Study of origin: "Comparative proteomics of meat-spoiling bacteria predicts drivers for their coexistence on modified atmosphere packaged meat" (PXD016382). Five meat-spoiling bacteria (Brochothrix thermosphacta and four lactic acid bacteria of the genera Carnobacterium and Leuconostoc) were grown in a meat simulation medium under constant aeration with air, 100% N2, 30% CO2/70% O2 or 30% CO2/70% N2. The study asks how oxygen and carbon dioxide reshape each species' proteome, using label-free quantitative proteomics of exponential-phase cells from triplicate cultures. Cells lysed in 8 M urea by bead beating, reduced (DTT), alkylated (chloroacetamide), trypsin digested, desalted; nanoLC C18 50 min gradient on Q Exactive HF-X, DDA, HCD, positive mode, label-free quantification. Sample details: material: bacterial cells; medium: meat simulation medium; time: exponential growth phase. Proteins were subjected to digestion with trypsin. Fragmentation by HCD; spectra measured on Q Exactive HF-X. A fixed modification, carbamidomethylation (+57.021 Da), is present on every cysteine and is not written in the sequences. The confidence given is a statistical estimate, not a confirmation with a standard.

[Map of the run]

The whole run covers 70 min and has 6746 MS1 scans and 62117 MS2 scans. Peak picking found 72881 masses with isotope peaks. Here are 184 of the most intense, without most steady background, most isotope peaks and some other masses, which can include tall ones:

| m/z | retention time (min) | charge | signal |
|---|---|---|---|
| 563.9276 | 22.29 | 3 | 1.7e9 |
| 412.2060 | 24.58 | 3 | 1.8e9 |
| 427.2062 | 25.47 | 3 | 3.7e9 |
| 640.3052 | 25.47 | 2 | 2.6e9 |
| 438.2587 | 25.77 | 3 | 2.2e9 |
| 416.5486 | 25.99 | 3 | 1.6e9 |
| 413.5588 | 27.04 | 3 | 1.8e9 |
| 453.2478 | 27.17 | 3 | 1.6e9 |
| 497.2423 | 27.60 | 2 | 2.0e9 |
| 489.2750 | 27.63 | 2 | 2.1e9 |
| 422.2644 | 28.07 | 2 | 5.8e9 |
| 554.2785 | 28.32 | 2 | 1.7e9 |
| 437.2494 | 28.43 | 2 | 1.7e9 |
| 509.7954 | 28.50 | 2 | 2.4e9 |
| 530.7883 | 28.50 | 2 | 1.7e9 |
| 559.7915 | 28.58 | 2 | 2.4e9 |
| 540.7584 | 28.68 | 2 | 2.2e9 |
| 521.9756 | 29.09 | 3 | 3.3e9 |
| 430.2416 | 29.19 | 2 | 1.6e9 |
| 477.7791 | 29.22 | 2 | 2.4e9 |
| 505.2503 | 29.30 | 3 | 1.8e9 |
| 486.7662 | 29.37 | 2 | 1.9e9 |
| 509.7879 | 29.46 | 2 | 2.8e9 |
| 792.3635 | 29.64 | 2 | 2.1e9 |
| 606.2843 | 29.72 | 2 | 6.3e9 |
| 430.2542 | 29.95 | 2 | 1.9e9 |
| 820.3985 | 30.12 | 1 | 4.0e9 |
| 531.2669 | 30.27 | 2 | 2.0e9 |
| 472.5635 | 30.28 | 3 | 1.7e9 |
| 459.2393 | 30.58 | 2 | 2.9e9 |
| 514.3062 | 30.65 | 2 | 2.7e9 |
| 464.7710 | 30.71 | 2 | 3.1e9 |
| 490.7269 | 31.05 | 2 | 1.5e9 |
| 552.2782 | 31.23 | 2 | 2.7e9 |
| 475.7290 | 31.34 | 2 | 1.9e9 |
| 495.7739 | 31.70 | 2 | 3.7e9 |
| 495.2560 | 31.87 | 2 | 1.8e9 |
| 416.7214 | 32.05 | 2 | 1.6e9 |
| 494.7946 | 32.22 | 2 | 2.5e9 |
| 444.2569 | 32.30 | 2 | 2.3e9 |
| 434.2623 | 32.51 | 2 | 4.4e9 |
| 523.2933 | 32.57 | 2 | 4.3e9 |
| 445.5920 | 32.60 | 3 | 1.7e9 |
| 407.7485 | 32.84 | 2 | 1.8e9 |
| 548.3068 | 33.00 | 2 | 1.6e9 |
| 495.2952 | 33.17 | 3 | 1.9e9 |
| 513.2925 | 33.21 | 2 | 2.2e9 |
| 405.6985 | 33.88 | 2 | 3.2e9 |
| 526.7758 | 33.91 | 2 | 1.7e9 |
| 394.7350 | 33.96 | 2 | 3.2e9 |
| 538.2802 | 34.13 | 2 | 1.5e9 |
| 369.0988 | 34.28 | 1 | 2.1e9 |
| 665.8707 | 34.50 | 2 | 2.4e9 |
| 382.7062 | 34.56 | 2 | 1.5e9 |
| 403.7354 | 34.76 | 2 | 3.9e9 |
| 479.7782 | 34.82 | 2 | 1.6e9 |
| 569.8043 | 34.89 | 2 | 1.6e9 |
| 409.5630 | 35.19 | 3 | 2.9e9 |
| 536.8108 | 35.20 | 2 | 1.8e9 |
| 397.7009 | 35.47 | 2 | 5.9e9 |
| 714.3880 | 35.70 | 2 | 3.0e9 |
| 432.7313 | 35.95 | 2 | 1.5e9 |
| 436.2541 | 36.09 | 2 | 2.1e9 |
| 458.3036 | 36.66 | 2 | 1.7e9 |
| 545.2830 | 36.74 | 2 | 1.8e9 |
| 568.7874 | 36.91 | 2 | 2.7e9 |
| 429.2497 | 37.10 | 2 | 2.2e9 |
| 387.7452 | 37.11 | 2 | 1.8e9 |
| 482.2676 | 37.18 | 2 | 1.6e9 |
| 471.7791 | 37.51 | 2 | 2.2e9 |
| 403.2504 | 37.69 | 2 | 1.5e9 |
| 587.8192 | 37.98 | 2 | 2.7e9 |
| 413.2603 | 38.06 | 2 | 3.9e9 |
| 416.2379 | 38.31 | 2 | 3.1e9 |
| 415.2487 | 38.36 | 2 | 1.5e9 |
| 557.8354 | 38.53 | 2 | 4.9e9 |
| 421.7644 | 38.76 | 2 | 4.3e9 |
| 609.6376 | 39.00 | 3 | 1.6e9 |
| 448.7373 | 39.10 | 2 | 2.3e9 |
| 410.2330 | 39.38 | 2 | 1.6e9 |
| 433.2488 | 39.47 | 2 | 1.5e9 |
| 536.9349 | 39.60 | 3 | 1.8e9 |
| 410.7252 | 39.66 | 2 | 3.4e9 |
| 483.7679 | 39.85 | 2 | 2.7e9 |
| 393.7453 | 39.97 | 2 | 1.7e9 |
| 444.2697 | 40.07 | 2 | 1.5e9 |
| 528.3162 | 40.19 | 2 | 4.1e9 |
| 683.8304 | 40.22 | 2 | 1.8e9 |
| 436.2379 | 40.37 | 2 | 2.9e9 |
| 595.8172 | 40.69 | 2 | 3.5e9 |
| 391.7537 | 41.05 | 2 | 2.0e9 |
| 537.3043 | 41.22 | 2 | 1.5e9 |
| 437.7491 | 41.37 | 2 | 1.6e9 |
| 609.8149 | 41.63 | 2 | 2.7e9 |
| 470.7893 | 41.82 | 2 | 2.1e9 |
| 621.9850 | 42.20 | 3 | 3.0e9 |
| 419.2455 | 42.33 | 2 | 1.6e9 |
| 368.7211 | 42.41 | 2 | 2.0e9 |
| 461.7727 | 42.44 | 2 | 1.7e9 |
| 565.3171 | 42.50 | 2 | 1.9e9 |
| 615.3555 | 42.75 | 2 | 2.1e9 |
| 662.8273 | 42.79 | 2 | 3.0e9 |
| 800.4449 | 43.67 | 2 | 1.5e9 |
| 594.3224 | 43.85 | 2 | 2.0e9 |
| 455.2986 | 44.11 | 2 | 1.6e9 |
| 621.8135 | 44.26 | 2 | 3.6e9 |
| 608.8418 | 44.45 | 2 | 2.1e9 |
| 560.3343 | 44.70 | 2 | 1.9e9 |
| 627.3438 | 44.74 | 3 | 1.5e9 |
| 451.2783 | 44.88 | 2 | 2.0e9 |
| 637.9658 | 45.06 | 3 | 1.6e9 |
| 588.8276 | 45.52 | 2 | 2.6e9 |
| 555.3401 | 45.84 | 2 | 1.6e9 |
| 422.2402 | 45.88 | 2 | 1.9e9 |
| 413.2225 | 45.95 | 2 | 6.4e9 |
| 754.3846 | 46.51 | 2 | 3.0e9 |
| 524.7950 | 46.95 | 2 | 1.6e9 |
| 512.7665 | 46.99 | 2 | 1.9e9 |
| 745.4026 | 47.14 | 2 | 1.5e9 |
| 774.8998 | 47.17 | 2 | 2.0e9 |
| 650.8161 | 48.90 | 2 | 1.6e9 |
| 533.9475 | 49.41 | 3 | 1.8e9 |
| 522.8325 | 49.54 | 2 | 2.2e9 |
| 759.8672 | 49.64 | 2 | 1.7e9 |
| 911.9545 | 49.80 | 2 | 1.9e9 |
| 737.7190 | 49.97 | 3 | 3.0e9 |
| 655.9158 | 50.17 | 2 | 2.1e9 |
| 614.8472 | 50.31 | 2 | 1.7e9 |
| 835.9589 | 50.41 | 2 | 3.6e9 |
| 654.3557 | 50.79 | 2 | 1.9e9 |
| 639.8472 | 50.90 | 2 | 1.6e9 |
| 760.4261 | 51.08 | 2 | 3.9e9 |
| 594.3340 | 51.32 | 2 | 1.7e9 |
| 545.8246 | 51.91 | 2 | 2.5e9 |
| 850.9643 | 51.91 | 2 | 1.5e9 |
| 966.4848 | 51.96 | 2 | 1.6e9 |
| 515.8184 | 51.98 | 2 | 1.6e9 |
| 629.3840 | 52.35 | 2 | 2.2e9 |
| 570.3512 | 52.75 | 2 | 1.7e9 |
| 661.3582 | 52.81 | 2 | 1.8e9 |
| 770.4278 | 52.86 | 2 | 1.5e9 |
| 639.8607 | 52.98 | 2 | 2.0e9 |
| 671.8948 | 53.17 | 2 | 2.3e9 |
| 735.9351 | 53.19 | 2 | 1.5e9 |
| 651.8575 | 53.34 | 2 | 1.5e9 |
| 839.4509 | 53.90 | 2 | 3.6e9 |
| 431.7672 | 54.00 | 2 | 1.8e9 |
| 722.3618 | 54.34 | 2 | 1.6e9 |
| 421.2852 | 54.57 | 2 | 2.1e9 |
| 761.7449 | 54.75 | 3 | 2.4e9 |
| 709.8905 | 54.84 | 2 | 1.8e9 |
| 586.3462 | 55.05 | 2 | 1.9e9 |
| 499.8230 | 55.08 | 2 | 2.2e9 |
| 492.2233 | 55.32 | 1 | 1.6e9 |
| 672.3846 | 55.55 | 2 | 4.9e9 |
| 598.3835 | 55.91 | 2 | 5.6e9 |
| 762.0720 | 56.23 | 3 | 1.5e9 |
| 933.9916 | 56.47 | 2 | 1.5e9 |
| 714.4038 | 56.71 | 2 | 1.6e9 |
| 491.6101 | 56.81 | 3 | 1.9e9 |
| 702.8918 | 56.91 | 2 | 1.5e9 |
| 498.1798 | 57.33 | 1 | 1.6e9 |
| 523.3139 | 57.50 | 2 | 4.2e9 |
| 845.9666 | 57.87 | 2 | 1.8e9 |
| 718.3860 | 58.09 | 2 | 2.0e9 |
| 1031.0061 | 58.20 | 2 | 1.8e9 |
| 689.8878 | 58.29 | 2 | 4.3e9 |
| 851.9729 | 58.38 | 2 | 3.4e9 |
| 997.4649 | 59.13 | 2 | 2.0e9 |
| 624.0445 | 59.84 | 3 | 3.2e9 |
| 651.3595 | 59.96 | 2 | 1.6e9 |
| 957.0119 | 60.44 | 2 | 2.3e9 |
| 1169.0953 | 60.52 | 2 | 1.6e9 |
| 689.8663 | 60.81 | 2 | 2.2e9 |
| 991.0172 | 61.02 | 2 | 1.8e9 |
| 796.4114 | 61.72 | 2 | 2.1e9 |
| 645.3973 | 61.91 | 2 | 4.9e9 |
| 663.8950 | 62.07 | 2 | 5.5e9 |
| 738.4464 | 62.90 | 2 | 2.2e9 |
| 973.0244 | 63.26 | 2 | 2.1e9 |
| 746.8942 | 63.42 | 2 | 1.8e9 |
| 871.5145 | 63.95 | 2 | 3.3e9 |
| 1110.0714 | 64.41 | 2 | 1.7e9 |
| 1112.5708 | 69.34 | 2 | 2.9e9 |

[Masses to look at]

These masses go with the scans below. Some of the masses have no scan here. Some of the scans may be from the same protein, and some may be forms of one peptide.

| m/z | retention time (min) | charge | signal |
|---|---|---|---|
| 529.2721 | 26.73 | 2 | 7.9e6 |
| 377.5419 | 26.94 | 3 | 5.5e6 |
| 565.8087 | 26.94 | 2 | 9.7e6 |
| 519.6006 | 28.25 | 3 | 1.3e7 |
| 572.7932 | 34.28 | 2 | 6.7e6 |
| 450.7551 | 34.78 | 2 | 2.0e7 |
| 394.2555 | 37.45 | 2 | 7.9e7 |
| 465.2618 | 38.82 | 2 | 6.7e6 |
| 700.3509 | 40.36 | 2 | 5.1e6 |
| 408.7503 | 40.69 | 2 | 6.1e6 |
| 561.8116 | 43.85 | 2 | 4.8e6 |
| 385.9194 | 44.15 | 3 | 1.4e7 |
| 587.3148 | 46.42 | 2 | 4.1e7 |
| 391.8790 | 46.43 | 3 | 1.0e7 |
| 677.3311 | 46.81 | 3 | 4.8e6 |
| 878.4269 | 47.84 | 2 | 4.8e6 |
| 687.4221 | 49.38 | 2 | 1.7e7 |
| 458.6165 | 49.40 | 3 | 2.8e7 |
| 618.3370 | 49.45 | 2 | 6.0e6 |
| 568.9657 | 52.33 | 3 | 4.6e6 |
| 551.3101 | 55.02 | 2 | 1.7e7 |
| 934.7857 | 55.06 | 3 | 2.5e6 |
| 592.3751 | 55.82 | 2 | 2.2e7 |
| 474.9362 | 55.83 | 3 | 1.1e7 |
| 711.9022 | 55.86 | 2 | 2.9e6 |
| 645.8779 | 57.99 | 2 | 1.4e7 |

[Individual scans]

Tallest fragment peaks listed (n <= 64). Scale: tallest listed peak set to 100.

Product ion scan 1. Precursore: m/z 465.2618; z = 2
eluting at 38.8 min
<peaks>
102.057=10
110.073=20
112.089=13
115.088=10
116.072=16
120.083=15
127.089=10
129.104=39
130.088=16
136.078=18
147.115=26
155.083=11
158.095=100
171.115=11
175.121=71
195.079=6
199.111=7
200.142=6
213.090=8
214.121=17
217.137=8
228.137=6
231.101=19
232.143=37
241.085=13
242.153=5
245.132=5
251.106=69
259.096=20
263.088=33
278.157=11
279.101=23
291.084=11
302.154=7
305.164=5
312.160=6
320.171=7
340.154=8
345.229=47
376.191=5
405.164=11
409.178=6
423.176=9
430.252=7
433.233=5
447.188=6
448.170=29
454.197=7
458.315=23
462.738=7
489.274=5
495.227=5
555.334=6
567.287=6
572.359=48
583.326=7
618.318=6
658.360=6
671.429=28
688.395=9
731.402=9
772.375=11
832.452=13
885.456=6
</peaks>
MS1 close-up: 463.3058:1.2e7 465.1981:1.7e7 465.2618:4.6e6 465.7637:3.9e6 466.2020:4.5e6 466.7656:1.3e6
Sequence: EEVNIIGR (prob. 99%)
Peak assignments: a1 at 102.057 | Imm-R-NH3 at 112.089 | y1-NH3 at 158.095 | int(IG) at 171.115 | y1 at 175.121 | int(NI-CO) at 200.142 | int(VN) at 214.121 | int(NI) at 228.137 | a2 at 231.101 | y2 at 232.143 | b2-H2O at 241.085 | b2 at 259.096 | b3-H2O at 340.154 | y3 at 345.229 | b4-H2O at 454.197 | y4 at 458.315 | y5-NH3 at 555.334 | b5-H2O at 567.287 | y5 at 572.359 | y6 at 671.429

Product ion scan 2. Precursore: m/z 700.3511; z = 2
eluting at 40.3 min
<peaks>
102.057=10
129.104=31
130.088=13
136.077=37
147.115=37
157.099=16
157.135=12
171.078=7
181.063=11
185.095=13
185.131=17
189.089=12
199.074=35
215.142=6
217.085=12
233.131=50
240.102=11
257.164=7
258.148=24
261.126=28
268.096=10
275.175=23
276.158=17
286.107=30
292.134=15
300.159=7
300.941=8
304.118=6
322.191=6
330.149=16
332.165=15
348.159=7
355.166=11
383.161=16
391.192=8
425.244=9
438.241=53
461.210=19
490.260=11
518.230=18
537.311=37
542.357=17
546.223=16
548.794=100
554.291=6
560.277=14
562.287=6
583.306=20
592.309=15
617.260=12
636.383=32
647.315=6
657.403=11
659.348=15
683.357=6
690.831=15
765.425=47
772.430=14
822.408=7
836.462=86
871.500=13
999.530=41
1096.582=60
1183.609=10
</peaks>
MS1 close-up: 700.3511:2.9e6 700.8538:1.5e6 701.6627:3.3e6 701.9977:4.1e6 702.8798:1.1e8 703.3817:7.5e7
Sequence: ESSPYAEVVYQK (prob. 99%)
Peak assignments: a1 at 102.057 | y1-H2O at 129.104 | y1-NH3 at 130.088 | Imm-Y at 136.077 | y1 at 147.115 | int(SP-CO) at 157.099 | int(SP) at 185.095 | a2 at 189.089 | b2-H2O at 199.074 | b2 at 217.085 | int(PY-CO) at 233.131 | y2-H2O at 257.164 | y2-NH3 at 258.148 | int(PY) at 261.126 | y2 at 275.175 | b3-H2O at 286.107 | int(YQ) at 292.134 | int(AEV) at 300.159 | b3 at 304.118 | int(SPY-H2O) at 330.149 | int(PYA) at 332.165 | int(SPY) at 348.159 | b4-H2O at 383.161 | y3 at 438.241 | int(PYAE) at 461.210 | y4 at 537.311 | b5-H2O at 546.223 | y9(2+) at 548.794 | int(PYAEV) at 560.277 | y10-H2O(2+) at 583.306 | y10(2+) at 592.309 | b6-H2O at 617.260 | y5 at 636.383 | int(PYAEVV) at 659.348 | y6 at 765.425 | y7 at 836.462 | y8 at 999.530 | y9 at 1096.582 | y10 at 1183.609

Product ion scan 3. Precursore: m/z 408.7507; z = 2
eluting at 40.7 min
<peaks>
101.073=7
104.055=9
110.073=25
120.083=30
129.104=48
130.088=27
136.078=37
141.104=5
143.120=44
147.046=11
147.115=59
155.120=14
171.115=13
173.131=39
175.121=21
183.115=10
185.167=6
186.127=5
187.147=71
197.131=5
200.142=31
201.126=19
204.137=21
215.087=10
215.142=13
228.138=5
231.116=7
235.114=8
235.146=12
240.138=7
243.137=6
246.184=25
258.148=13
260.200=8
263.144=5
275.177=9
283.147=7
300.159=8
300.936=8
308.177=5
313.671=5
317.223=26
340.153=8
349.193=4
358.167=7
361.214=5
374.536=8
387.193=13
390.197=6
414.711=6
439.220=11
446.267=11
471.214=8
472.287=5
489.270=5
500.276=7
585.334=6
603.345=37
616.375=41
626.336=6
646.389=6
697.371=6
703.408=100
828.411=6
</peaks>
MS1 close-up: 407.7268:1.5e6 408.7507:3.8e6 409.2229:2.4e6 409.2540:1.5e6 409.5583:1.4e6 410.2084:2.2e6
Sequence: ISGLELGK (prob. 99%)
Peak assignments: y1-H2O at 129.104 | y1-NH3 at 130.088 | y1 at 147.115 | a2 at 173.131 | b2-H2O at 183.115 | y2-H2O at 186.127 | b2 at 201.126 | y2 at 204.137 | b3-H2O at 240.138 | b3 at 258.148 | int(GLE) at 300.159 | y3 at 317.223 | int(SGLE) at 387.193 | y4 at 446.267 | a5 at 472.287 | b5 at 500.276 | y6 at 616.375 | y7 at 703.408

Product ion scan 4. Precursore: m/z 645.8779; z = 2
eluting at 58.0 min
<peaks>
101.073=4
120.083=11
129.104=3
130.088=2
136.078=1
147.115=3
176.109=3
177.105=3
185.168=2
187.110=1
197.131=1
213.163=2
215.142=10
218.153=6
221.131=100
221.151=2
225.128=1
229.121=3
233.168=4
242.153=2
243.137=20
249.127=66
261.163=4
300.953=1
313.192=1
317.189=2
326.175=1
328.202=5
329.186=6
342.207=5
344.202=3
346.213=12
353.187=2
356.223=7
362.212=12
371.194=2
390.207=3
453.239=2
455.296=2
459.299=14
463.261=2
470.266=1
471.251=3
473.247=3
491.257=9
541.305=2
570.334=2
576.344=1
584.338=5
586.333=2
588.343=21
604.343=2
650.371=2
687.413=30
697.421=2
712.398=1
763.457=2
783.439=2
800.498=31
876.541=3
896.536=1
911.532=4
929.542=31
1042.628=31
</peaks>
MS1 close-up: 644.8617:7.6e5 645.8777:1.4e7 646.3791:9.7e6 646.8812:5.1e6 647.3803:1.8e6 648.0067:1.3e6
Sequence: TFLELVEIQAK (prob. 99%)
Peak assignments: Imm-Q at 101.073 | Imm-F at 120.083 | y1-H2O at 129.104 | y1-NH3 at 130.088 | y1 at 147.115 | int(LV-CO) at 185.168 | int(LV) at 213.163 | int(LE-CO) at 215.142 | y2 at 218.153 | a2 at 221.131 | int(LE-H2O) at 225.128 | int(VE) at 229.121 | int(FL-CO) at 233.168 | int(IQ) at 242.153 | int(LE) at 243.137 | b2 at 249.127 | int(FL) at 261.163 | int(IQA) at 313.192 | y3-H2O at 328.202 | y3-NH3 at 329.186 | int(ELV) at 342.207 | b3-H2O at 344.202 | y3 at 346.213 | int(LEL) at 356.223 | b3 at 362.212 | int(FLE) at 390.207 | y4 at 459.299 | a4 at 463.261 | int(VEIQ) at 470.266 | int(ELVE) at 471.251 | b4-H2O at 473.247 | b4 at 491.257 | y5-H2O at 570.334 | a5 at 576.344 | b5-H2O at 586.333 | y5 at 588.343 | b5 at 604.343 | y6 at 687.413 | y7 at 800.498 | y8-H2O at 911.532 | y8 at 929.542 | y9 at 1042.628

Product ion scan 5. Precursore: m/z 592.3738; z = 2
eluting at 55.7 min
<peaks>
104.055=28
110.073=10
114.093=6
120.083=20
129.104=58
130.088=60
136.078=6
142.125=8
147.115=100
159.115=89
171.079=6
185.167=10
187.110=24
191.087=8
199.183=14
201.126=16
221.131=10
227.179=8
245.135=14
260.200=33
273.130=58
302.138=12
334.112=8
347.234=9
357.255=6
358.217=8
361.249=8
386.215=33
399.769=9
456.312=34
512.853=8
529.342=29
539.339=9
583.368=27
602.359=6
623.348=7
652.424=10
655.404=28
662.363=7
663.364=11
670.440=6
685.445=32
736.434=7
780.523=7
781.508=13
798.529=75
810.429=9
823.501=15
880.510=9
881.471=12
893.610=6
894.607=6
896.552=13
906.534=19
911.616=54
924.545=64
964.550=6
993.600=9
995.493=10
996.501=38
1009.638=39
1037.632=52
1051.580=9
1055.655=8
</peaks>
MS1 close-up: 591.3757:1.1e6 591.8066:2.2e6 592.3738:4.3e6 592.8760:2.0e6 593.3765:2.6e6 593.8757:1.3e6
Sequence: [Formyl]-MIIIRPATLK (prob. 90%)
Peak assignments: Imm-M at 104.055 | y1-H2O at 129.104 | y1-NH3 at 130.088 | y1 at 147.115 | int(II-CO) at 199.183 | int(II) at 227.179 | a2 at 245.135 | y2 at 260.200 | b2 at 273.130 | a3 at 358.217 | y3 at 361.249 | b3 at 386.215 | y7(2+) at 399.769 | y8(2+) at 456.312 | y9(2+) at 512.853 | y5 at 529.342 | parent-H2O(2+) at 583.368 | b5 at 655.404 | y6 at 685.445 | y7-H2O at 780.523 | y7-NH3 at 781.508 | y7 at 798.529 | b7 at 823.501 | y8-H2O at 893.610 | y8-H2O+i at 894.607 | a8 at 896.552 | b8-H2O at 906.534 | y8 at 911.616 | b8 at 924.545 | a9 at 1009.638 | b9 at 1037.632

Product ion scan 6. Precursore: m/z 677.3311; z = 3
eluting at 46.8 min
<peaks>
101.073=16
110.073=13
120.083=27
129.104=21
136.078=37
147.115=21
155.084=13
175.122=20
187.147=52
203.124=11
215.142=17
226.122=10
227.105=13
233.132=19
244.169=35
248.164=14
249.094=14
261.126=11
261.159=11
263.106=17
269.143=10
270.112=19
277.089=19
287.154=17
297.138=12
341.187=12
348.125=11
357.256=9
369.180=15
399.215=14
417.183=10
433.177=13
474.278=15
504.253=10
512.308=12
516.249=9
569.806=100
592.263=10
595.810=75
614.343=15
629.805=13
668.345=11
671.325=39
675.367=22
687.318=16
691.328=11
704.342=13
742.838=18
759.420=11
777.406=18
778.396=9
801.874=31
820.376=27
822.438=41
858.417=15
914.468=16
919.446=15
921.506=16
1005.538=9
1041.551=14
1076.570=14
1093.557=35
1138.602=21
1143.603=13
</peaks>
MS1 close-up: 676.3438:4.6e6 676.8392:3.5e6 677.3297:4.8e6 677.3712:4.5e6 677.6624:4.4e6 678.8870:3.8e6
Sequence: QWLTQDSQEHYYLYR (prob. 99%)
Peak assignments: a1 at 101.073 | Imm-H at 110.073 | Imm-Y at 136.078 | y1 at 175.122 | a2 at 287.154 | b2-H2O at 297.138 | y4 at 614.343 | y9(2+) at 629.805 | parent-H2O(3+) at 671.325 | y10(2+) at 687.318 | y11-NH3(2+) at 742.838 | y5 at 777.406 | y12(2+) at 801.874 | y13(2+) at 858.417 | y6 at 914.468

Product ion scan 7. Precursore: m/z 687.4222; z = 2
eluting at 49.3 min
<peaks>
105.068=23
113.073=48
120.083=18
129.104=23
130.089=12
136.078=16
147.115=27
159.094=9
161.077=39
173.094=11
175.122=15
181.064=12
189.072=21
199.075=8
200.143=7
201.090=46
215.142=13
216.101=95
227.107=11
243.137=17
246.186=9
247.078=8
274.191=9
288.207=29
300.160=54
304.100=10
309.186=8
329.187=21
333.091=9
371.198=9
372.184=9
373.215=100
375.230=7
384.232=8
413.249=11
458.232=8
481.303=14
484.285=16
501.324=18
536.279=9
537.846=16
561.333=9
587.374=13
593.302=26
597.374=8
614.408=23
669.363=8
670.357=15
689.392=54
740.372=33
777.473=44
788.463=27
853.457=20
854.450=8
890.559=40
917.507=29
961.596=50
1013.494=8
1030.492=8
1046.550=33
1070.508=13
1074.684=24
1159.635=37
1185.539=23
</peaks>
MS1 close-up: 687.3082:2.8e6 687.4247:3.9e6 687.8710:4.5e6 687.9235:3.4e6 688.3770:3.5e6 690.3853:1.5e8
Sequence: AEVLALYLKPTR (prob. 99%)
Peak assignments: Imm-Y at 136.078 | a2 at 173.094 | y1 at 175.122 | b2 at 201.090 | b3 at 300.160 | b4 at 413.249 | y8(2+) at 481.303 | b5 at 484.285 | y4 at 501.324 | y9(2+) at 537.846 | y10(2+) at 587.374 | b6 at 597.374 | y5 at 614.408 | y6 at 777.473 | y7 at 890.559 | y8 at 961.596 | y9 at 1074.684
Likely co-fragmented peptide: GMDGCLFGYPEK [z=2] - y1 at 147.115 | b2 at 189.072 | b3 at 304.100 | y3 at 373.215 | y4 at 536.279 | y5 at 593.302 | y6 at 740.372 | y7 at 853.457 | y8 at 1013.494 | y9 at 1070.508 | y10 at 1185.539

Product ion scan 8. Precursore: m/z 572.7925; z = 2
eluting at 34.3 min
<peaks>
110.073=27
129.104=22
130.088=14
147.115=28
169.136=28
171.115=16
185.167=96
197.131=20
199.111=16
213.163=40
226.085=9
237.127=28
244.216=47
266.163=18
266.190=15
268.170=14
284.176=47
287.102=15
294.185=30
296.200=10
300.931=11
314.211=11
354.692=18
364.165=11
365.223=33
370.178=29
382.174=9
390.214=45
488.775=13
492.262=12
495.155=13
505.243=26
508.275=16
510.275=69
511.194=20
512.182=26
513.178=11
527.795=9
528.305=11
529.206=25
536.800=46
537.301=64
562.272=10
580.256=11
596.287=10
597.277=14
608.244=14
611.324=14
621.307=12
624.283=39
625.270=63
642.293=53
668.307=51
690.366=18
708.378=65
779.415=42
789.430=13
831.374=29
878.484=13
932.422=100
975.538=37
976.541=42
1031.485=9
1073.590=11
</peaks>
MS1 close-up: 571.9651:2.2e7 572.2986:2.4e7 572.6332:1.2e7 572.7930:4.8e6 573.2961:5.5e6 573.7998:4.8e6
Sequence: IVTYYN[Deamidated]NTR (prob. 98%)
Peak assignments: a2 at 185.167 | b2 at 213.163 | b3-H2O at 296.200 | b3 at 314.211 | y3 at 390.214 | y4 at 505.243 | y5 at 668.307 | y6 at 831.374 | y7 at 932.422 | y8 at 1031.485

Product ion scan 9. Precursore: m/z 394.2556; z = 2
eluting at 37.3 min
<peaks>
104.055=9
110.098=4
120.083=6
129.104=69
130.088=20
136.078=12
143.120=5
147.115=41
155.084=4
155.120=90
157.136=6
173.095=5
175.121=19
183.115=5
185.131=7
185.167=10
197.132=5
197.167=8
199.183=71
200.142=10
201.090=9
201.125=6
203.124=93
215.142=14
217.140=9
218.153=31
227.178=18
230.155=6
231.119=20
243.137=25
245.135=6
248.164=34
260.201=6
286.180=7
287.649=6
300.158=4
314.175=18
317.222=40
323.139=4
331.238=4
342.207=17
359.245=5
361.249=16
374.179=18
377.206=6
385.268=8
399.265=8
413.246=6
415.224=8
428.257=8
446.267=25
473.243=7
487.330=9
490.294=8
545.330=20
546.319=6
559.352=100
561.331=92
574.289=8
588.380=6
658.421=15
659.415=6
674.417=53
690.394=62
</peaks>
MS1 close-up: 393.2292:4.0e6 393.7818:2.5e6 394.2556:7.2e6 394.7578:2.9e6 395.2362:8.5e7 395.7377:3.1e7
Sequence: ILAEITK (prob. 99%)
Peak assignments: y1-H2O at 129.104 | y1-NH3 at 130.088 | y1 at 147.115 | a2 at 199.183 | b2 at 227.178 | y2-H2O at 230.155 | y2 at 248.164 | int(LAE) at 314.175 | y3 at 361.249 | int(AEIT) at 415.224 | y4 at 490.294 | y5 at 561.331 | y6 at 674.417
Likely co-fragmented peptide: VMIEVAK [z=2] - y2 at 218.153 | b2 at 231.119 | y3 at 317.222 | y4 at 446.267 | y5 at 559.352 | y6 at 690.394

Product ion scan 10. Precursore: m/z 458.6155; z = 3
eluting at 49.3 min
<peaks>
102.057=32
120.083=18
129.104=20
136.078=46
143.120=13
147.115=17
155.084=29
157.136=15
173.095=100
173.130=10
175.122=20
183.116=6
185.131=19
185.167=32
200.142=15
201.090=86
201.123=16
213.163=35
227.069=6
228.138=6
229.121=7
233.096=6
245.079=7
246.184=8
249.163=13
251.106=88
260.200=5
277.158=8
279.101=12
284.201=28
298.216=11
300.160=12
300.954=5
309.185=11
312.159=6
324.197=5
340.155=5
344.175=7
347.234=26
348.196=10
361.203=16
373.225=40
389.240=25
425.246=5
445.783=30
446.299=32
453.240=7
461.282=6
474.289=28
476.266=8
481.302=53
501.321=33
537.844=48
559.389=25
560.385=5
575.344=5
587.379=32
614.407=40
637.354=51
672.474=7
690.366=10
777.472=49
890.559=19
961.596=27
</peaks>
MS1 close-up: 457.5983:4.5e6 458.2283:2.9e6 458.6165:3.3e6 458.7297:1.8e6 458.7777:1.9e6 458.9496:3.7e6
The same neutral mass as scan 7, at another charge and at about the same time. Recurring here: scan 7's y4, y5, y6, y7, y8, y8(2+), y9(2+) and y10(2+).
Sequence: AEVLALYLKPTR (prob. 99%)
Peak assignments: Imm-E at 102.057 | Imm-Y at 136.078 | int(LA-CO) at 157.136 | a2 at 173.095 | y1 at 175.122 | int(LA) at 185.131 | int(VL-CO) at 185.167 | b2 at 201.090 | int(VL) at 213.163 | int(EV) at 229.121 | int(LY-CO) at 249.163 | int(LY) at 277.158 | int(VLA) at 284.201 | int(LAL) at 298.216 | b3 at 300.160 | int(ALY) at 348.196 | y3 at 373.225 | y6(2+) at 389.240 | y7(2+) at 445.783 | int(LALY) at 461.282 | y8(2+) at 481.302 | y4 at 501.321 | y9(2+) at 537.844 | y10(2+) at 587.379 | y5 at 614.407 | y6 at 777.472 | y7 at 890.559 | y8 at 961.596

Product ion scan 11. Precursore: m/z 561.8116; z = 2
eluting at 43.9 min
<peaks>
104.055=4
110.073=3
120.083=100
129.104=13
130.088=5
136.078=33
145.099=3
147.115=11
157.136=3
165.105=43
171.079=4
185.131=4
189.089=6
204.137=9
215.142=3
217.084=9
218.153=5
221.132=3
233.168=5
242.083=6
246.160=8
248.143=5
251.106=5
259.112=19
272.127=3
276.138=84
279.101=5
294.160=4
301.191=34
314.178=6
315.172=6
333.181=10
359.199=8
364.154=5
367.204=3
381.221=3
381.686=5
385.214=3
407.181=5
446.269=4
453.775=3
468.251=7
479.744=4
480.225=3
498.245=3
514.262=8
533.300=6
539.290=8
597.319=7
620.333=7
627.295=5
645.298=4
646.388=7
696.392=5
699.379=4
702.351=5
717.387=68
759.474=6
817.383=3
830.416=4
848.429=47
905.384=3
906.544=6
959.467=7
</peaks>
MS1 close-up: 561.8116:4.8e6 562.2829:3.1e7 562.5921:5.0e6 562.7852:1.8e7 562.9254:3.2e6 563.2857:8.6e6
Sequence: TDFIEELKK (prob. 98%)
Peak assignments: Imm-F at 120.083 | y1-H2O at 129.104 | y1-NH3 at 130.088 | y1 at 147.115 | a2 at 189.089 | b2 at 217.084 | b3 at 364.154 | y7(2+) at 453.775 | y5 at 646.388 | y6 at 759.474 | b7-H2O at 830.416 | y7 at 906.544
Likely co-fragmented peptide: FQMPSSIEGK [z=2] - y2 at 204.137 | b2 at 276.138 | y3 at 333.181 | b3 at 407.181 | y4 at 446.269 | y5 at 533.300 | y6 at 620.333 | y7 at 717.387 | y8 at 848.429

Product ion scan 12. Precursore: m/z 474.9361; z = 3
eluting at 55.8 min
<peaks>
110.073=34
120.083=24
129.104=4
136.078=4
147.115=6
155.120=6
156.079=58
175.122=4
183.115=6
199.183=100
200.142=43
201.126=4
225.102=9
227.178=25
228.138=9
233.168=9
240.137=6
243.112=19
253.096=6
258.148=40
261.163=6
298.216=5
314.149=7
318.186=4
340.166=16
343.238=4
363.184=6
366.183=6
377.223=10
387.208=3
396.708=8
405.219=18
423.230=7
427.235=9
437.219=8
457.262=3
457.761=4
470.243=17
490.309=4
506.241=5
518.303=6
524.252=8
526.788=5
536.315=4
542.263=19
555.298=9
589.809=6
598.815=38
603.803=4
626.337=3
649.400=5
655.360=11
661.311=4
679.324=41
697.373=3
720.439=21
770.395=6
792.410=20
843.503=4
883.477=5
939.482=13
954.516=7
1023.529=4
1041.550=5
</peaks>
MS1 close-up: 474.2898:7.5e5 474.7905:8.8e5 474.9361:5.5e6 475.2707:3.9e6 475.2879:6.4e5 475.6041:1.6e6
Sequence: LLSGLFIHDLASH (prob. 99%)
Peak assignments: Imm-H at 110.073 | Imm-F at 120.083 | y1 at 156.079 | int(LS-H2O) at 183.115 | a2 at 199.183 | int(LS) at 201.126 | y2-H2O at 225.102 | b2 at 227.178 | int(LF-CO) at 233.168 | int(LSG-H2O) at 240.137 | y2 at 243.112 | int(HD) at 253.096 | int(LSG) at 258.148 | int(LF) at 261.163 | y3 at 314.149 | int(GLF) at 318.186 | y6(2+) at 340.166 | int(IHD) at 366.183 | y7(2+) at 396.708 | int(SGLF) at 405.219 | y4 at 427.235 | int(HDLA) at 437.219 | y8(2+) at 470.243 | y5-H2O at 524.252 | y9(2+) at 526.788 | y5 at 542.263 | y10(2+) at 555.298 | y11-H2O(2+) at 589.809 | y11(2+) at 598.815 | y12(2+) at 655.360 | y6-H2O at 661.311 | y6 at 679.324 | y7 at 792.410 | y8 at 939.482

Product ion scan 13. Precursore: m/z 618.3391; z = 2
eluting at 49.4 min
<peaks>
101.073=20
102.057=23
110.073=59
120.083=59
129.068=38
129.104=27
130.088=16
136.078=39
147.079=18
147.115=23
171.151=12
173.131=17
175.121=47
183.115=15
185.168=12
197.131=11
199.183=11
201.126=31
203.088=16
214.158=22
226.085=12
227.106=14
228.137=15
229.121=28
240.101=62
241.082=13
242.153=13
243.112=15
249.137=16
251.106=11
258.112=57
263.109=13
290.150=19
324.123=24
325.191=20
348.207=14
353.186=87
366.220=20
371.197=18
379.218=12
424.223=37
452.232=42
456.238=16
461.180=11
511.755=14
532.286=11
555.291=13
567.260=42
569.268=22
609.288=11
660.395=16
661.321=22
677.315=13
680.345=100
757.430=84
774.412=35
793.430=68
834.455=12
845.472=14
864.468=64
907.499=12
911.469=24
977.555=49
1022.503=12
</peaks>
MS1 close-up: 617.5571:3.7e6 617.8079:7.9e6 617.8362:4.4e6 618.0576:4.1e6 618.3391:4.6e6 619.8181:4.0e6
Sequence: EQLAILDYNR at M+1 (prob. 99%)
Peak assignments: Imm-Q at 101.073 | a1 at 102.057 | Imm-Y at 136.078 | y1 at 175.121 | int(LD-CO) at 201.126 | int(QL-CO) at 214.158 | int(LD) at 229.121 | b2-H2O at 240.101 | b2-NH3 at 241.082 | int(QL) at 242.153 | b2 at 258.112 | b3-H2O at 353.186 | b3 at 371.197 | b4-H2O at 424.223 | y3 at 452.232 | y4 at 567.260 | y5 at 680.345 | y6 at 793.430 | y7 at 864.468 | y8 at 977.555

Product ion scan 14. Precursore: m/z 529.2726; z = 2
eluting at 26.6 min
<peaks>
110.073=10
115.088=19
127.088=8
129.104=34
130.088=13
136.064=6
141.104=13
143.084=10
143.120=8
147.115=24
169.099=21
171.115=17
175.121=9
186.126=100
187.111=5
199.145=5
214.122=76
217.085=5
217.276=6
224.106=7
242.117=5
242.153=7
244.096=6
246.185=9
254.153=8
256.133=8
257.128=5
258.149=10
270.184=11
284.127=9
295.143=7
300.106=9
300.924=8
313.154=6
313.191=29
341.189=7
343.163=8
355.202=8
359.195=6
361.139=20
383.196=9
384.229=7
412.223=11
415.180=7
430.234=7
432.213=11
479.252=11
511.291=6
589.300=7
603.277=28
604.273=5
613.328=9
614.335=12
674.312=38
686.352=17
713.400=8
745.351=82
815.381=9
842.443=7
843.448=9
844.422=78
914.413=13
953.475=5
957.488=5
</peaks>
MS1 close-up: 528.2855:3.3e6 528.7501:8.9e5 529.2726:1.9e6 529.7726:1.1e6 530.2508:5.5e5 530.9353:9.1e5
Sequence: NVVAAGNPCR (prob. 99%)
Peak assignments: int(AA-CO) at 115.088 | int(AA) at 143.084 | int(VA-CO) at 143.120 | int(VA) at 171.115 | y1 at 175.121 | a2 at 186.126 | int(VV) at 199.145 | b2 at 214.122 | int(VAA) at 242.153 | int(VVA) at 270.184 | b3 at 313.191 | b4 at 384.229 | y3-NH3 at 415.180 | y5 at 603.277 | y6 at 674.312 | y7 at 745.351 | y8 at 844.422

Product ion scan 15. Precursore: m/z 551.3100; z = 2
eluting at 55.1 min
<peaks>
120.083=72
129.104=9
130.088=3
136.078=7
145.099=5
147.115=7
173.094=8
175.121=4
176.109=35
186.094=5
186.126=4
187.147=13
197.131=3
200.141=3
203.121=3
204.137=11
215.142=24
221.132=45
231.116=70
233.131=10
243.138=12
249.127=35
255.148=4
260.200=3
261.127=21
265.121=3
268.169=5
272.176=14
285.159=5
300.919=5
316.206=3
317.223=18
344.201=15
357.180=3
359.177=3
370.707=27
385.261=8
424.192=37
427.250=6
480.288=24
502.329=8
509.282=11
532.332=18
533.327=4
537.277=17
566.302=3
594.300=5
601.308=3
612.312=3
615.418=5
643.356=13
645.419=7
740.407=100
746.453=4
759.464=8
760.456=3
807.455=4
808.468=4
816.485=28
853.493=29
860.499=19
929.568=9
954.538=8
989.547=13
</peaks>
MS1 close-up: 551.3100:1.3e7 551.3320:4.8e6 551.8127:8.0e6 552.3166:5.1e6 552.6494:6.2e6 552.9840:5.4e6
Sequence: FTLPYYLGK (prob. 99%)
Peak assignments: Imm-F at 120.083 | y1-H2O at 129.104 | y1-NH3 at 130.088 | Imm-Y at 136.078 | y1 at 147.115 | y2-H2O at 186.126 | int(TL-CO) at 187.147 | int(TL-H2O) at 197.131 | y2 at 204.137 | int(TL) at 215.142 | a2 at 221.132 | b2-H2O at 231.116 | int(PY-CO) at 233.131 | b2 at 249.127 | int(PY) at 261.127 | y3 at 317.223 | b3-H2O at 344.201 | y6(2+) at 370.707 | int(PYY) at 424.192 | y7(2+) at 427.250 | y4 at 480.288 | int(LPYY) at 537.277 | int(PYYLG) at 594.300 | y5 at 643.356 | y6 at 740.407 | y7 at 853.493 | y8 at 954.538
Likely co-fragmented peptide: IENMLLELK [z=2] - b2 at 243.138 | y2 at 260.200 | b3 at 357.180 | y4 at 502.329 | b5 at 601.308 | y5 at 615.418 | y6 at 746.453 | y7 at 860.499 | y8 at 989.547

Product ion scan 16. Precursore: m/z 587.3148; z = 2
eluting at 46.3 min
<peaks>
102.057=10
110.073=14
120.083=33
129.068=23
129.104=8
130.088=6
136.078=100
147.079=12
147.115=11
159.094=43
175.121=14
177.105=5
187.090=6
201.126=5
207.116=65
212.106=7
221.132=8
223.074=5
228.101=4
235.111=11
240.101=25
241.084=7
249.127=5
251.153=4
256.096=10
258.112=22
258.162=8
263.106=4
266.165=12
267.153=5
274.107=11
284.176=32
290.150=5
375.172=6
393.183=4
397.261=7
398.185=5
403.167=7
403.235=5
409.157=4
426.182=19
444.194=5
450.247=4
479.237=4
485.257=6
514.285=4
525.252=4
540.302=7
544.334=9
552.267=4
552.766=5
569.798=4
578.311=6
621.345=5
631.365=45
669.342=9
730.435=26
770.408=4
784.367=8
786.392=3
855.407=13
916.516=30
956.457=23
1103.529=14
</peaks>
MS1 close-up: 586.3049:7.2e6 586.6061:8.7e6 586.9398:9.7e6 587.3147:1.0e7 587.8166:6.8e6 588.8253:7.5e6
Sequence: EQWVSFIHK (prob. 99%)
Peak assignments: a1 at 102.057 | Imm-H at 110.073 | Imm-F at 120.083 | y1-H2O at 129.104 | y1-NH3 at 130.088 | y1 at 147.115 | Imm-W at 159.094 | int(SF-CO) at 207.116 | int(SF) at 235.111 | b2-H2O at 240.101 | b2-NH3 at 241.084 | int(IH) at 251.153 | b2 at 258.112 | y2-H2O at 266.165 | y2 at 284.176 | y3 at 397.261 | b3-H2O at 426.182 | b3 at 444.194 | y7-NH3(2+) at 450.247 | int(SFIH) at 485.257 | b4-H2O at 525.252 | y4 at 544.334 | parent-H2O(2+) at 578.311 | y5 at 631.365 | y6 at 730.435 | y7 at 916.516

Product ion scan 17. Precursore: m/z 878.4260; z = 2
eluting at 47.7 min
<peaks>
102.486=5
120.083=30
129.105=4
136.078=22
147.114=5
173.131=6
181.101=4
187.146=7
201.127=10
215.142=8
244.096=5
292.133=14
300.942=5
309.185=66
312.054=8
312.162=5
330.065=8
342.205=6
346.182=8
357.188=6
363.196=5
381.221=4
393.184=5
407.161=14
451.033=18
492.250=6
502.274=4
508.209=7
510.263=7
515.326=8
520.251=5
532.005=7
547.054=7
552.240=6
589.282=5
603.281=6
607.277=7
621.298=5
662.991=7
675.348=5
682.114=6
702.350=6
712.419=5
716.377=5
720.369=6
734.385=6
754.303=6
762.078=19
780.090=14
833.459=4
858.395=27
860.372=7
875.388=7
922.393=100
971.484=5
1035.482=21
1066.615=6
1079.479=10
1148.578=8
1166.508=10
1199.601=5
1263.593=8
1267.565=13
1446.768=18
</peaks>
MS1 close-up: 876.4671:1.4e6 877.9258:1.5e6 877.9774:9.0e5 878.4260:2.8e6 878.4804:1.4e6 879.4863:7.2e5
Sequence: VTYQDLLPASDM[Oxidation]EEK at M+1 (prob. 99%)
Peak assignments: y1-H2O at 129.105 | Imm-Y at 136.078 | y1 at 147.114 | a2 at 173.131 | b2 at 201.127 | int(DLL) at 342.205 | b3-H2O at 346.182 | int(TYQ) at 393.184 | int(YQD) at 407.161 | b4 at 492.250 | int(TYQD) at 508.209 | y4 at 552.240 | b5 at 607.277 | b6-H2O at 702.350 | b6 at 720.369 | y6 at 754.303 | b7 at 833.459 | y8-CH4SO at 858.395 | y8 at 922.393 | y9-CH4SO at 971.484 | y9 at 1035.482 | y10 at 1148.578 | y11-CH4SO at 1199.601 | y11 at 1263.593

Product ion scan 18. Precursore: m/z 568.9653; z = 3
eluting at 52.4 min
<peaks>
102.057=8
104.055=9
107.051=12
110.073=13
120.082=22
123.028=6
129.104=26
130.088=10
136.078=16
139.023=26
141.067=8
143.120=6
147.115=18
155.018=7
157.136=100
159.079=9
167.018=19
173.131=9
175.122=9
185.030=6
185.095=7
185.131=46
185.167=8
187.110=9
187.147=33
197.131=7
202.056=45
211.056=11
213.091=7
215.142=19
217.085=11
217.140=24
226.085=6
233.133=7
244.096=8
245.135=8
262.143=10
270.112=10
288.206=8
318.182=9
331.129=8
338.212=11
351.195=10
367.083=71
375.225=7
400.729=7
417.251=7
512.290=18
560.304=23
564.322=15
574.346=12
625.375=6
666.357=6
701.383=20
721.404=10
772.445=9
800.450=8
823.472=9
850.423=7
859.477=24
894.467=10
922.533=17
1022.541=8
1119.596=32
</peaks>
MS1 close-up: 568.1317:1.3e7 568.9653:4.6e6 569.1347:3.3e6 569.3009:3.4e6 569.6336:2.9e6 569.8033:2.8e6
Sequence: ALASENPYSFLHIDK (prob. 99%)
Peak assignments: Imm-E at 102.057 | Imm-H at 110.073 | Imm-F at 120.082 | y1-H2O at 129.104 | y1-NH3 at 130.088 | Imm-Y at 136.078 | y1 at 147.115 | a2 at 157.136 | b2 at 185.131 | y2 at 262.143 | int(SEN) at 331.129 | y3 at 375.225 | y4 at 512.290 | y9(2+) at 560.304 | y5 at 625.375 | y6 at 772.445 | y7 at 859.477 | y8 at 1022.541 | y9 at 1119.596

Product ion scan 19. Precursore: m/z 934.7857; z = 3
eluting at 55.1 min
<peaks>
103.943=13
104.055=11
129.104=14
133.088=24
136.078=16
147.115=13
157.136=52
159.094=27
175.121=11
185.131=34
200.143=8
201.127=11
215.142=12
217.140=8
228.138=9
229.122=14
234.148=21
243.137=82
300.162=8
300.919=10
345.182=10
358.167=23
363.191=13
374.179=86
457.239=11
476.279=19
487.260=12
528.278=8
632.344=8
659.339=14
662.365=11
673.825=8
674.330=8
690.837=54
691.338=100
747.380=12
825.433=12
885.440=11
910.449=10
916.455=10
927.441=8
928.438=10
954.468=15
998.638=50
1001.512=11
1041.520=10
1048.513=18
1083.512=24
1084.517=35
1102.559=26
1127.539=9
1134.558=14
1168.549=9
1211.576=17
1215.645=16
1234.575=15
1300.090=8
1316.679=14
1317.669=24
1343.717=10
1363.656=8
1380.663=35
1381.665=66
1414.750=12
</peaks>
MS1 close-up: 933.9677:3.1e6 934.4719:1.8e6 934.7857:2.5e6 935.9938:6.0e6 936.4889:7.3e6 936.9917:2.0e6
Sequence: AIDENDKVYWENLQEEYWLESK at M+1 (prob. 98%)
Peak assignments: y1-H2O at 129.104 | Imm-Y at 136.078 | y1 at 147.115 | a2 at 157.136 | Imm-W at 159.094 | b2 at 185.131 | y2 at 234.148 | b3 at 300.162 | y3-H2O at 345.182 | int(IDE) at 358.167 | y3 at 363.191 | y4 at 476.279 | y5 at 662.365 | y6 at 825.433 | b8 at 885.440 | parent-H2O(3+) at 928.438 | y7 at 954.468 | b9 at 1048.513 | y8 at 1083.512 | y8+i at 1084.517 | y9 at 1211.576 | b10 at 1234.575 | y20-H2O(2+) at 1300.090

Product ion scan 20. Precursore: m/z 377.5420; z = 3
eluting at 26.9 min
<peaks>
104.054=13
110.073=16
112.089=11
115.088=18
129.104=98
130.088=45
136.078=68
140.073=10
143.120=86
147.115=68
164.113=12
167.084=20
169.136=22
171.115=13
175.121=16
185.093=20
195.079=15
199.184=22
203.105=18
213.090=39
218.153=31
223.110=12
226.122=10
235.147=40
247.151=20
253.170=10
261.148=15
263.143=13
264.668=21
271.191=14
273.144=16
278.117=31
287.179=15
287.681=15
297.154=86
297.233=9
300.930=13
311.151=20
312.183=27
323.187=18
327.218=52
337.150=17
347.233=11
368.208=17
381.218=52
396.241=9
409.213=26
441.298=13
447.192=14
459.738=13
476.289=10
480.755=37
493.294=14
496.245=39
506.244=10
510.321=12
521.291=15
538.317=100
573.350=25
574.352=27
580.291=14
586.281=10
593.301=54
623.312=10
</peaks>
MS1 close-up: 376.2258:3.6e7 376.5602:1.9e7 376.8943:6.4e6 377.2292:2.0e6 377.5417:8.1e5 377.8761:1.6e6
Sequence: GIRPNPDYAK (prob. 99%)
Peak assignments: Imm-R-NH3 at 112.089 | y1-H2O at 129.104 | y1-NH3 at 130.088 | Imm-Y at 136.078 | a2 at 143.120 | y1 at 147.115 | b3(2+) at 164.113 | b2 at 171.115 | int(PD-CO) at 185.093 | int(PD) at 213.090 | y2 at 218.153 | b5-NH3(2+) at 261.148 | y5(2+) at 297.154 | b3 at 327.218 | int(RPN) at 368.208 | y3 at 381.218 | int(PDYA) at 447.192 | y8(2+) at 480.755 | y4 at 496.245 | a5 at 510.321 | b5-NH3 at 521.291 | b5 at 538.317 | y5 at 593.301

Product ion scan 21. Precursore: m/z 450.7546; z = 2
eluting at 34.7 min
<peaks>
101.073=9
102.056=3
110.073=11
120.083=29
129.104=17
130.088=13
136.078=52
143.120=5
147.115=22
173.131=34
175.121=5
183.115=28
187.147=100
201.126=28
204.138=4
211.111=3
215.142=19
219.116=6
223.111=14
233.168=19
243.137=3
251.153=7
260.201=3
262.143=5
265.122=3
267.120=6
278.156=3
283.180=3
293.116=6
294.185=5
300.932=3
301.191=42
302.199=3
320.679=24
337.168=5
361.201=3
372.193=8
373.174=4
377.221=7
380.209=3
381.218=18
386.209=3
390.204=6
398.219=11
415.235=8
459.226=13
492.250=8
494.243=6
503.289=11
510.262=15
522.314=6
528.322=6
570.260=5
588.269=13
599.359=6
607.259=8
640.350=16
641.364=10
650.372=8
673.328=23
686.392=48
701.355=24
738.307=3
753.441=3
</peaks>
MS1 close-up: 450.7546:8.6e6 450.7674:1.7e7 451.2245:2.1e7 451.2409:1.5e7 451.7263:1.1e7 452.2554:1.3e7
Sequence: FLHLQDK (prob. 90%)
Peak assignments: Imm-Q at 101.073 | Imm-H at 110.073 | Imm-F at 120.083 | y1-H2O at 129.104 | y1-NH3 at 130.088 | y1 at 147.115 | a2 at 233.168 | y2 at 262.143 | y5(2+) at 320.679 | y3-H2O at 372.193 | y3-NH3 at 373.174 | y6(2+) at 377.221 | b3-H2O at 380.209 | y3 at 390.204 | int(HLQD) at 494.243 | y4 at 503.289 | y5 at 640.350 | y6 at 753.441
Likely co-fragmented peptide: TLSALNPGK [z=2] - y2 at 204.138 | b2 at 215.142 | y3 at 301.191 | y4 at 415.235 | y5 at 528.322 | y6 at 599.359 | y7 at 686.392

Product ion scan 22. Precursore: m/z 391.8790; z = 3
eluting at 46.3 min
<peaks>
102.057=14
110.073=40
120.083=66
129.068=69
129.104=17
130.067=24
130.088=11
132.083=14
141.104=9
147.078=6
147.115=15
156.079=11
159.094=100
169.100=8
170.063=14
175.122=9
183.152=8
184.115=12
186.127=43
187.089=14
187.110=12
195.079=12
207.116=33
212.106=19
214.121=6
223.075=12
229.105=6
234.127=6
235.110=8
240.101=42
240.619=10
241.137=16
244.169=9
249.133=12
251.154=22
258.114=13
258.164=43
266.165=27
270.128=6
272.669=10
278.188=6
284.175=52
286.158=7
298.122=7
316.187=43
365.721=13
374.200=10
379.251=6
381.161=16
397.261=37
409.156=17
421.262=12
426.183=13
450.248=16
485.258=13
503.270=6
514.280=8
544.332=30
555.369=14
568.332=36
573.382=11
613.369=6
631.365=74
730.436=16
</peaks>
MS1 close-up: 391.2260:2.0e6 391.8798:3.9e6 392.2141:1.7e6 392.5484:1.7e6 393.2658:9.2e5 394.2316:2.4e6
The same neutral mass as scan 16, at another charge and at about the same time. Shared peaks include that scan's b2, y1, y2, y3, y4, y5 and y6.
Sequence: EQWVSFIHK (prob. 99%)
Peak assignments: a1 at 102.057 | Imm-H at 110.073 | Imm-F at 120.083 | y1-H2O at 129.104 | y1-NH3 at 130.088 | y1 at 147.115 | Imm-W at 159.094 | int(VS-H2O) at 169.100 | int(VS) at 187.110 | int(SF-CO) at 207.116 | int(SF) at 235.110 | b2-H2O at 240.101 | int(IH) at 251.154 | b2 at 258.114 | int(WV-CO) at 258.164 | y2-H2O at 266.165 | y4(2+) at 272.669 | y2 at 284.175 | int(WV) at 286.158 | y5(2+) at 316.187 | y6(2+) at 365.721 | y3-H2O at 379.251 | y3 at 397.261 | b3-H2O at 426.183 | y7-NH3(2+) at 450.248 | int(SFIH) at 485.258 | y8-NH3(2+) at 514.280 | y4 at 544.332 | y5 at 631.365 | y6 at 730.436

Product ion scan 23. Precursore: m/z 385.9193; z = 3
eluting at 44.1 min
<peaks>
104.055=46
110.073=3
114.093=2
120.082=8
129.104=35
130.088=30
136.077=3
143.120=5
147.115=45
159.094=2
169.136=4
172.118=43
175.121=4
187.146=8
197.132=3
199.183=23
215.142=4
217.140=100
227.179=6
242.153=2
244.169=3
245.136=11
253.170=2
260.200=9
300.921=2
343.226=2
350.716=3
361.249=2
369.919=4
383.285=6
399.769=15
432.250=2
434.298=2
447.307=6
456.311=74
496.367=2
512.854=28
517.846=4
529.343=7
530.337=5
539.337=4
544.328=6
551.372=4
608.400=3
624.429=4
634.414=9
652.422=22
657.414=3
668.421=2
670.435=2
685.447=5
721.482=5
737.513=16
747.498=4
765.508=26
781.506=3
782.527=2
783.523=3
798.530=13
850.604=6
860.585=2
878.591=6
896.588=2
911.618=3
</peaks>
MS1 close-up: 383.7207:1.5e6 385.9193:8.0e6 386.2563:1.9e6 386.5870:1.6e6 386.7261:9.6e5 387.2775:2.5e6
Relative to scan 5, the neutral mass is about 28.00 Da lighter. The peaks in common include scan 5's y3, y5, y6, y7, y7(2+), y8, y8(2+) and y9(2+). Shifted by that mass: scan 5's b2 to 245.136.
Sequence: MIIIRPATLK (prob. 99%)
Peak assignments: Imm-M at 104.055 | y1-H2O at 129.104 | y1-NH3 at 130.088 | y1 at 147.115 | int(TL-CO) at 187.146 | int(TL-H2O) at 197.132 | int(II-CO) at 199.183 | int(TL) at 215.142 | a2 at 217.140 | int(II) at 227.179 | b2 at 245.136 | y2 at 260.200 | y6(2+) at 343.226 | y3 at 361.249 | int(IIR) at 383.285 | y7(2+) at 399.769 | y8-H2O(2+) at 447.307 | y8(2+) at 456.311 | int(IIIR) at 496.367 | y9(2+) at 512.854 | y5 at 529.343 | y6-NH3 at 668.421 | y6 at 685.447 | y7-NH3 at 781.506 | y7 at 798.530 | y8 at 911.618

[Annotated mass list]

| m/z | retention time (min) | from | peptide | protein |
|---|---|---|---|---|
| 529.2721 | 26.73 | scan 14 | NVVAAGNPCR | Acetyltransferase (A0AAW8R914) |
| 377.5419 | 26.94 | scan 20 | GIRPNPDYAK | DUF1015 domain-containing protein (A0A7Z8D3L2) |
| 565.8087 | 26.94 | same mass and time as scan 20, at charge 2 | GIRPNPDYAK | DUF1015 domain-containing protein (A0A7Z8D3L2) |
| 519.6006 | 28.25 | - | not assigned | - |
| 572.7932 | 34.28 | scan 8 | IVTYYN[Deamidated]NTR | GNAT family N-acetyltransferase (A0A2R8A187) |
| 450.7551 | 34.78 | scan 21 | FLHLQDK | 1,4-dihydroxy-2-naphthoate polyprenyltransferase (A0A2R7ZYU5) |
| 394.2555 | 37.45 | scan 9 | ILAEITK | GNAT family N-acetyltransferase (A0A2R8A187) |
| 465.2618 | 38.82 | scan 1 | EEVNIIGR | 1,4-dihydroxy-2-naphthoate polyprenyltransferase (A0A2R7ZYU5) |
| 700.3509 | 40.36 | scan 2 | ESSPYAEVVYQK | DUF1015 domain-containing protein (A0A7Z8D3L2) |
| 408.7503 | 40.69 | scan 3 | ISGLELGK | Acetyltransferase (A0AAW8R914) |
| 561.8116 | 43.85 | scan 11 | TDFIEELKK | DUF1015 domain-containing protein (A0A7Z8D3L2) |
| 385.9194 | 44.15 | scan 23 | MIIIRPATLK | GNAT family N-acetyltransferase (A0A2R8A187) |
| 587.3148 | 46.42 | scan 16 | EQWVSFIHK | GNAT family N-acetyltransferase (A0A2R8A187) |
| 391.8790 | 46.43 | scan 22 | EQWVSFIHK | GNAT family N-acetyltransferase (A0A2R8A187) |
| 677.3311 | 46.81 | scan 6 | QWLTQDSQEHYYLYR | DUF1015 domain-containing protein (A0A7Z8D3L2) |
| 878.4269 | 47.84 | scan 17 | VTYQDLLPASDM[Oxidation]EEK at M+1 | GNAT family N-acetyltransferase (A0A2R8A187) |
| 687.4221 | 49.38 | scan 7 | AEVLALYLKPTR | GNAT family N-acetyltransferase (A0A2R8A187) |
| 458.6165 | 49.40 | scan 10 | AEVLALYLKPTR | GNAT family N-acetyltransferase (A0A2R8A187) |
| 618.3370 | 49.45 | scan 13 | EQLAILDYNR at M+1 | DUF1015 domain-containing protein (A0A7Z8D3L2) |
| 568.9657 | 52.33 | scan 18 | ALASENPYSFLHIDK | DUF1015 domain-containing protein (A0A7Z8D3L2) |
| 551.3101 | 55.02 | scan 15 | FTLPYYLGK | 1,4-dihydroxy-2-naphthoate polyprenyltransferase (A0A2R7ZYU5) |
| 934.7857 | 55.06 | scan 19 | AIDENDKVYWENLQEEYWLESK at M+1 | Acetyltransferase (A0AAW8R914) |
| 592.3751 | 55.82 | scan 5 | [Formyl]-MIIIRPATLK | GNAT family N-acetyltransferase (A0A2R8A187) |
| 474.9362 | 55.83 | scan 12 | LLSGLFIHDLASH | DUF1015 domain-containing protein (A0A7Z8D3L2) |
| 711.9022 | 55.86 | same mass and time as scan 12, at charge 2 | LLSGLFIHDLASH | DUF1015 domain-containing protein (A0A7Z8D3L2) |
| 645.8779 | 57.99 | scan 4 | TFLELVEIQAK | 1,4-dihydroxy-2-naphthoate polyprenyltransferase (A0A2R7ZYU5) |

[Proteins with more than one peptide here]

- Scans 1, 4, 15 and 21: 4 peptides of 1,4-dihydroxy-2-naphthoate polyprenyltransferase (CKN69_00750, A0A2R7ZYU5). These scans cover residues 5-15, 75-82, 210-218 and 266-272 of its 302 residues.
- Scans 2, 6, 11, 12, 13, 18 and 20: 7 peptides of DUF1015 domain-containing protein (CKN69_00600, A0A7Z8D3L2). These scans cover residues 9-18, 35-49, 57-68, 80-94, 250-259, 267-275 and 402-414 of its 414 residues.
- Scans 3, 14 and 19: 3 peptides of Acetyltransferase (MX635_07120, A0AAW8R914). These scans cover residues 122-129, 170-179 and 183-204 of its 211 residues.
- Scans 5, 7, 8, 9, 10, 16, 17, 22 and 23: 6 peptides of GNAT family N-acetyltransferase (CKN69_12030, A0A2R8A187). These scans cover residues 1-10, 25-48, 86-97, 106-112 and 121-129 of its 163 residues.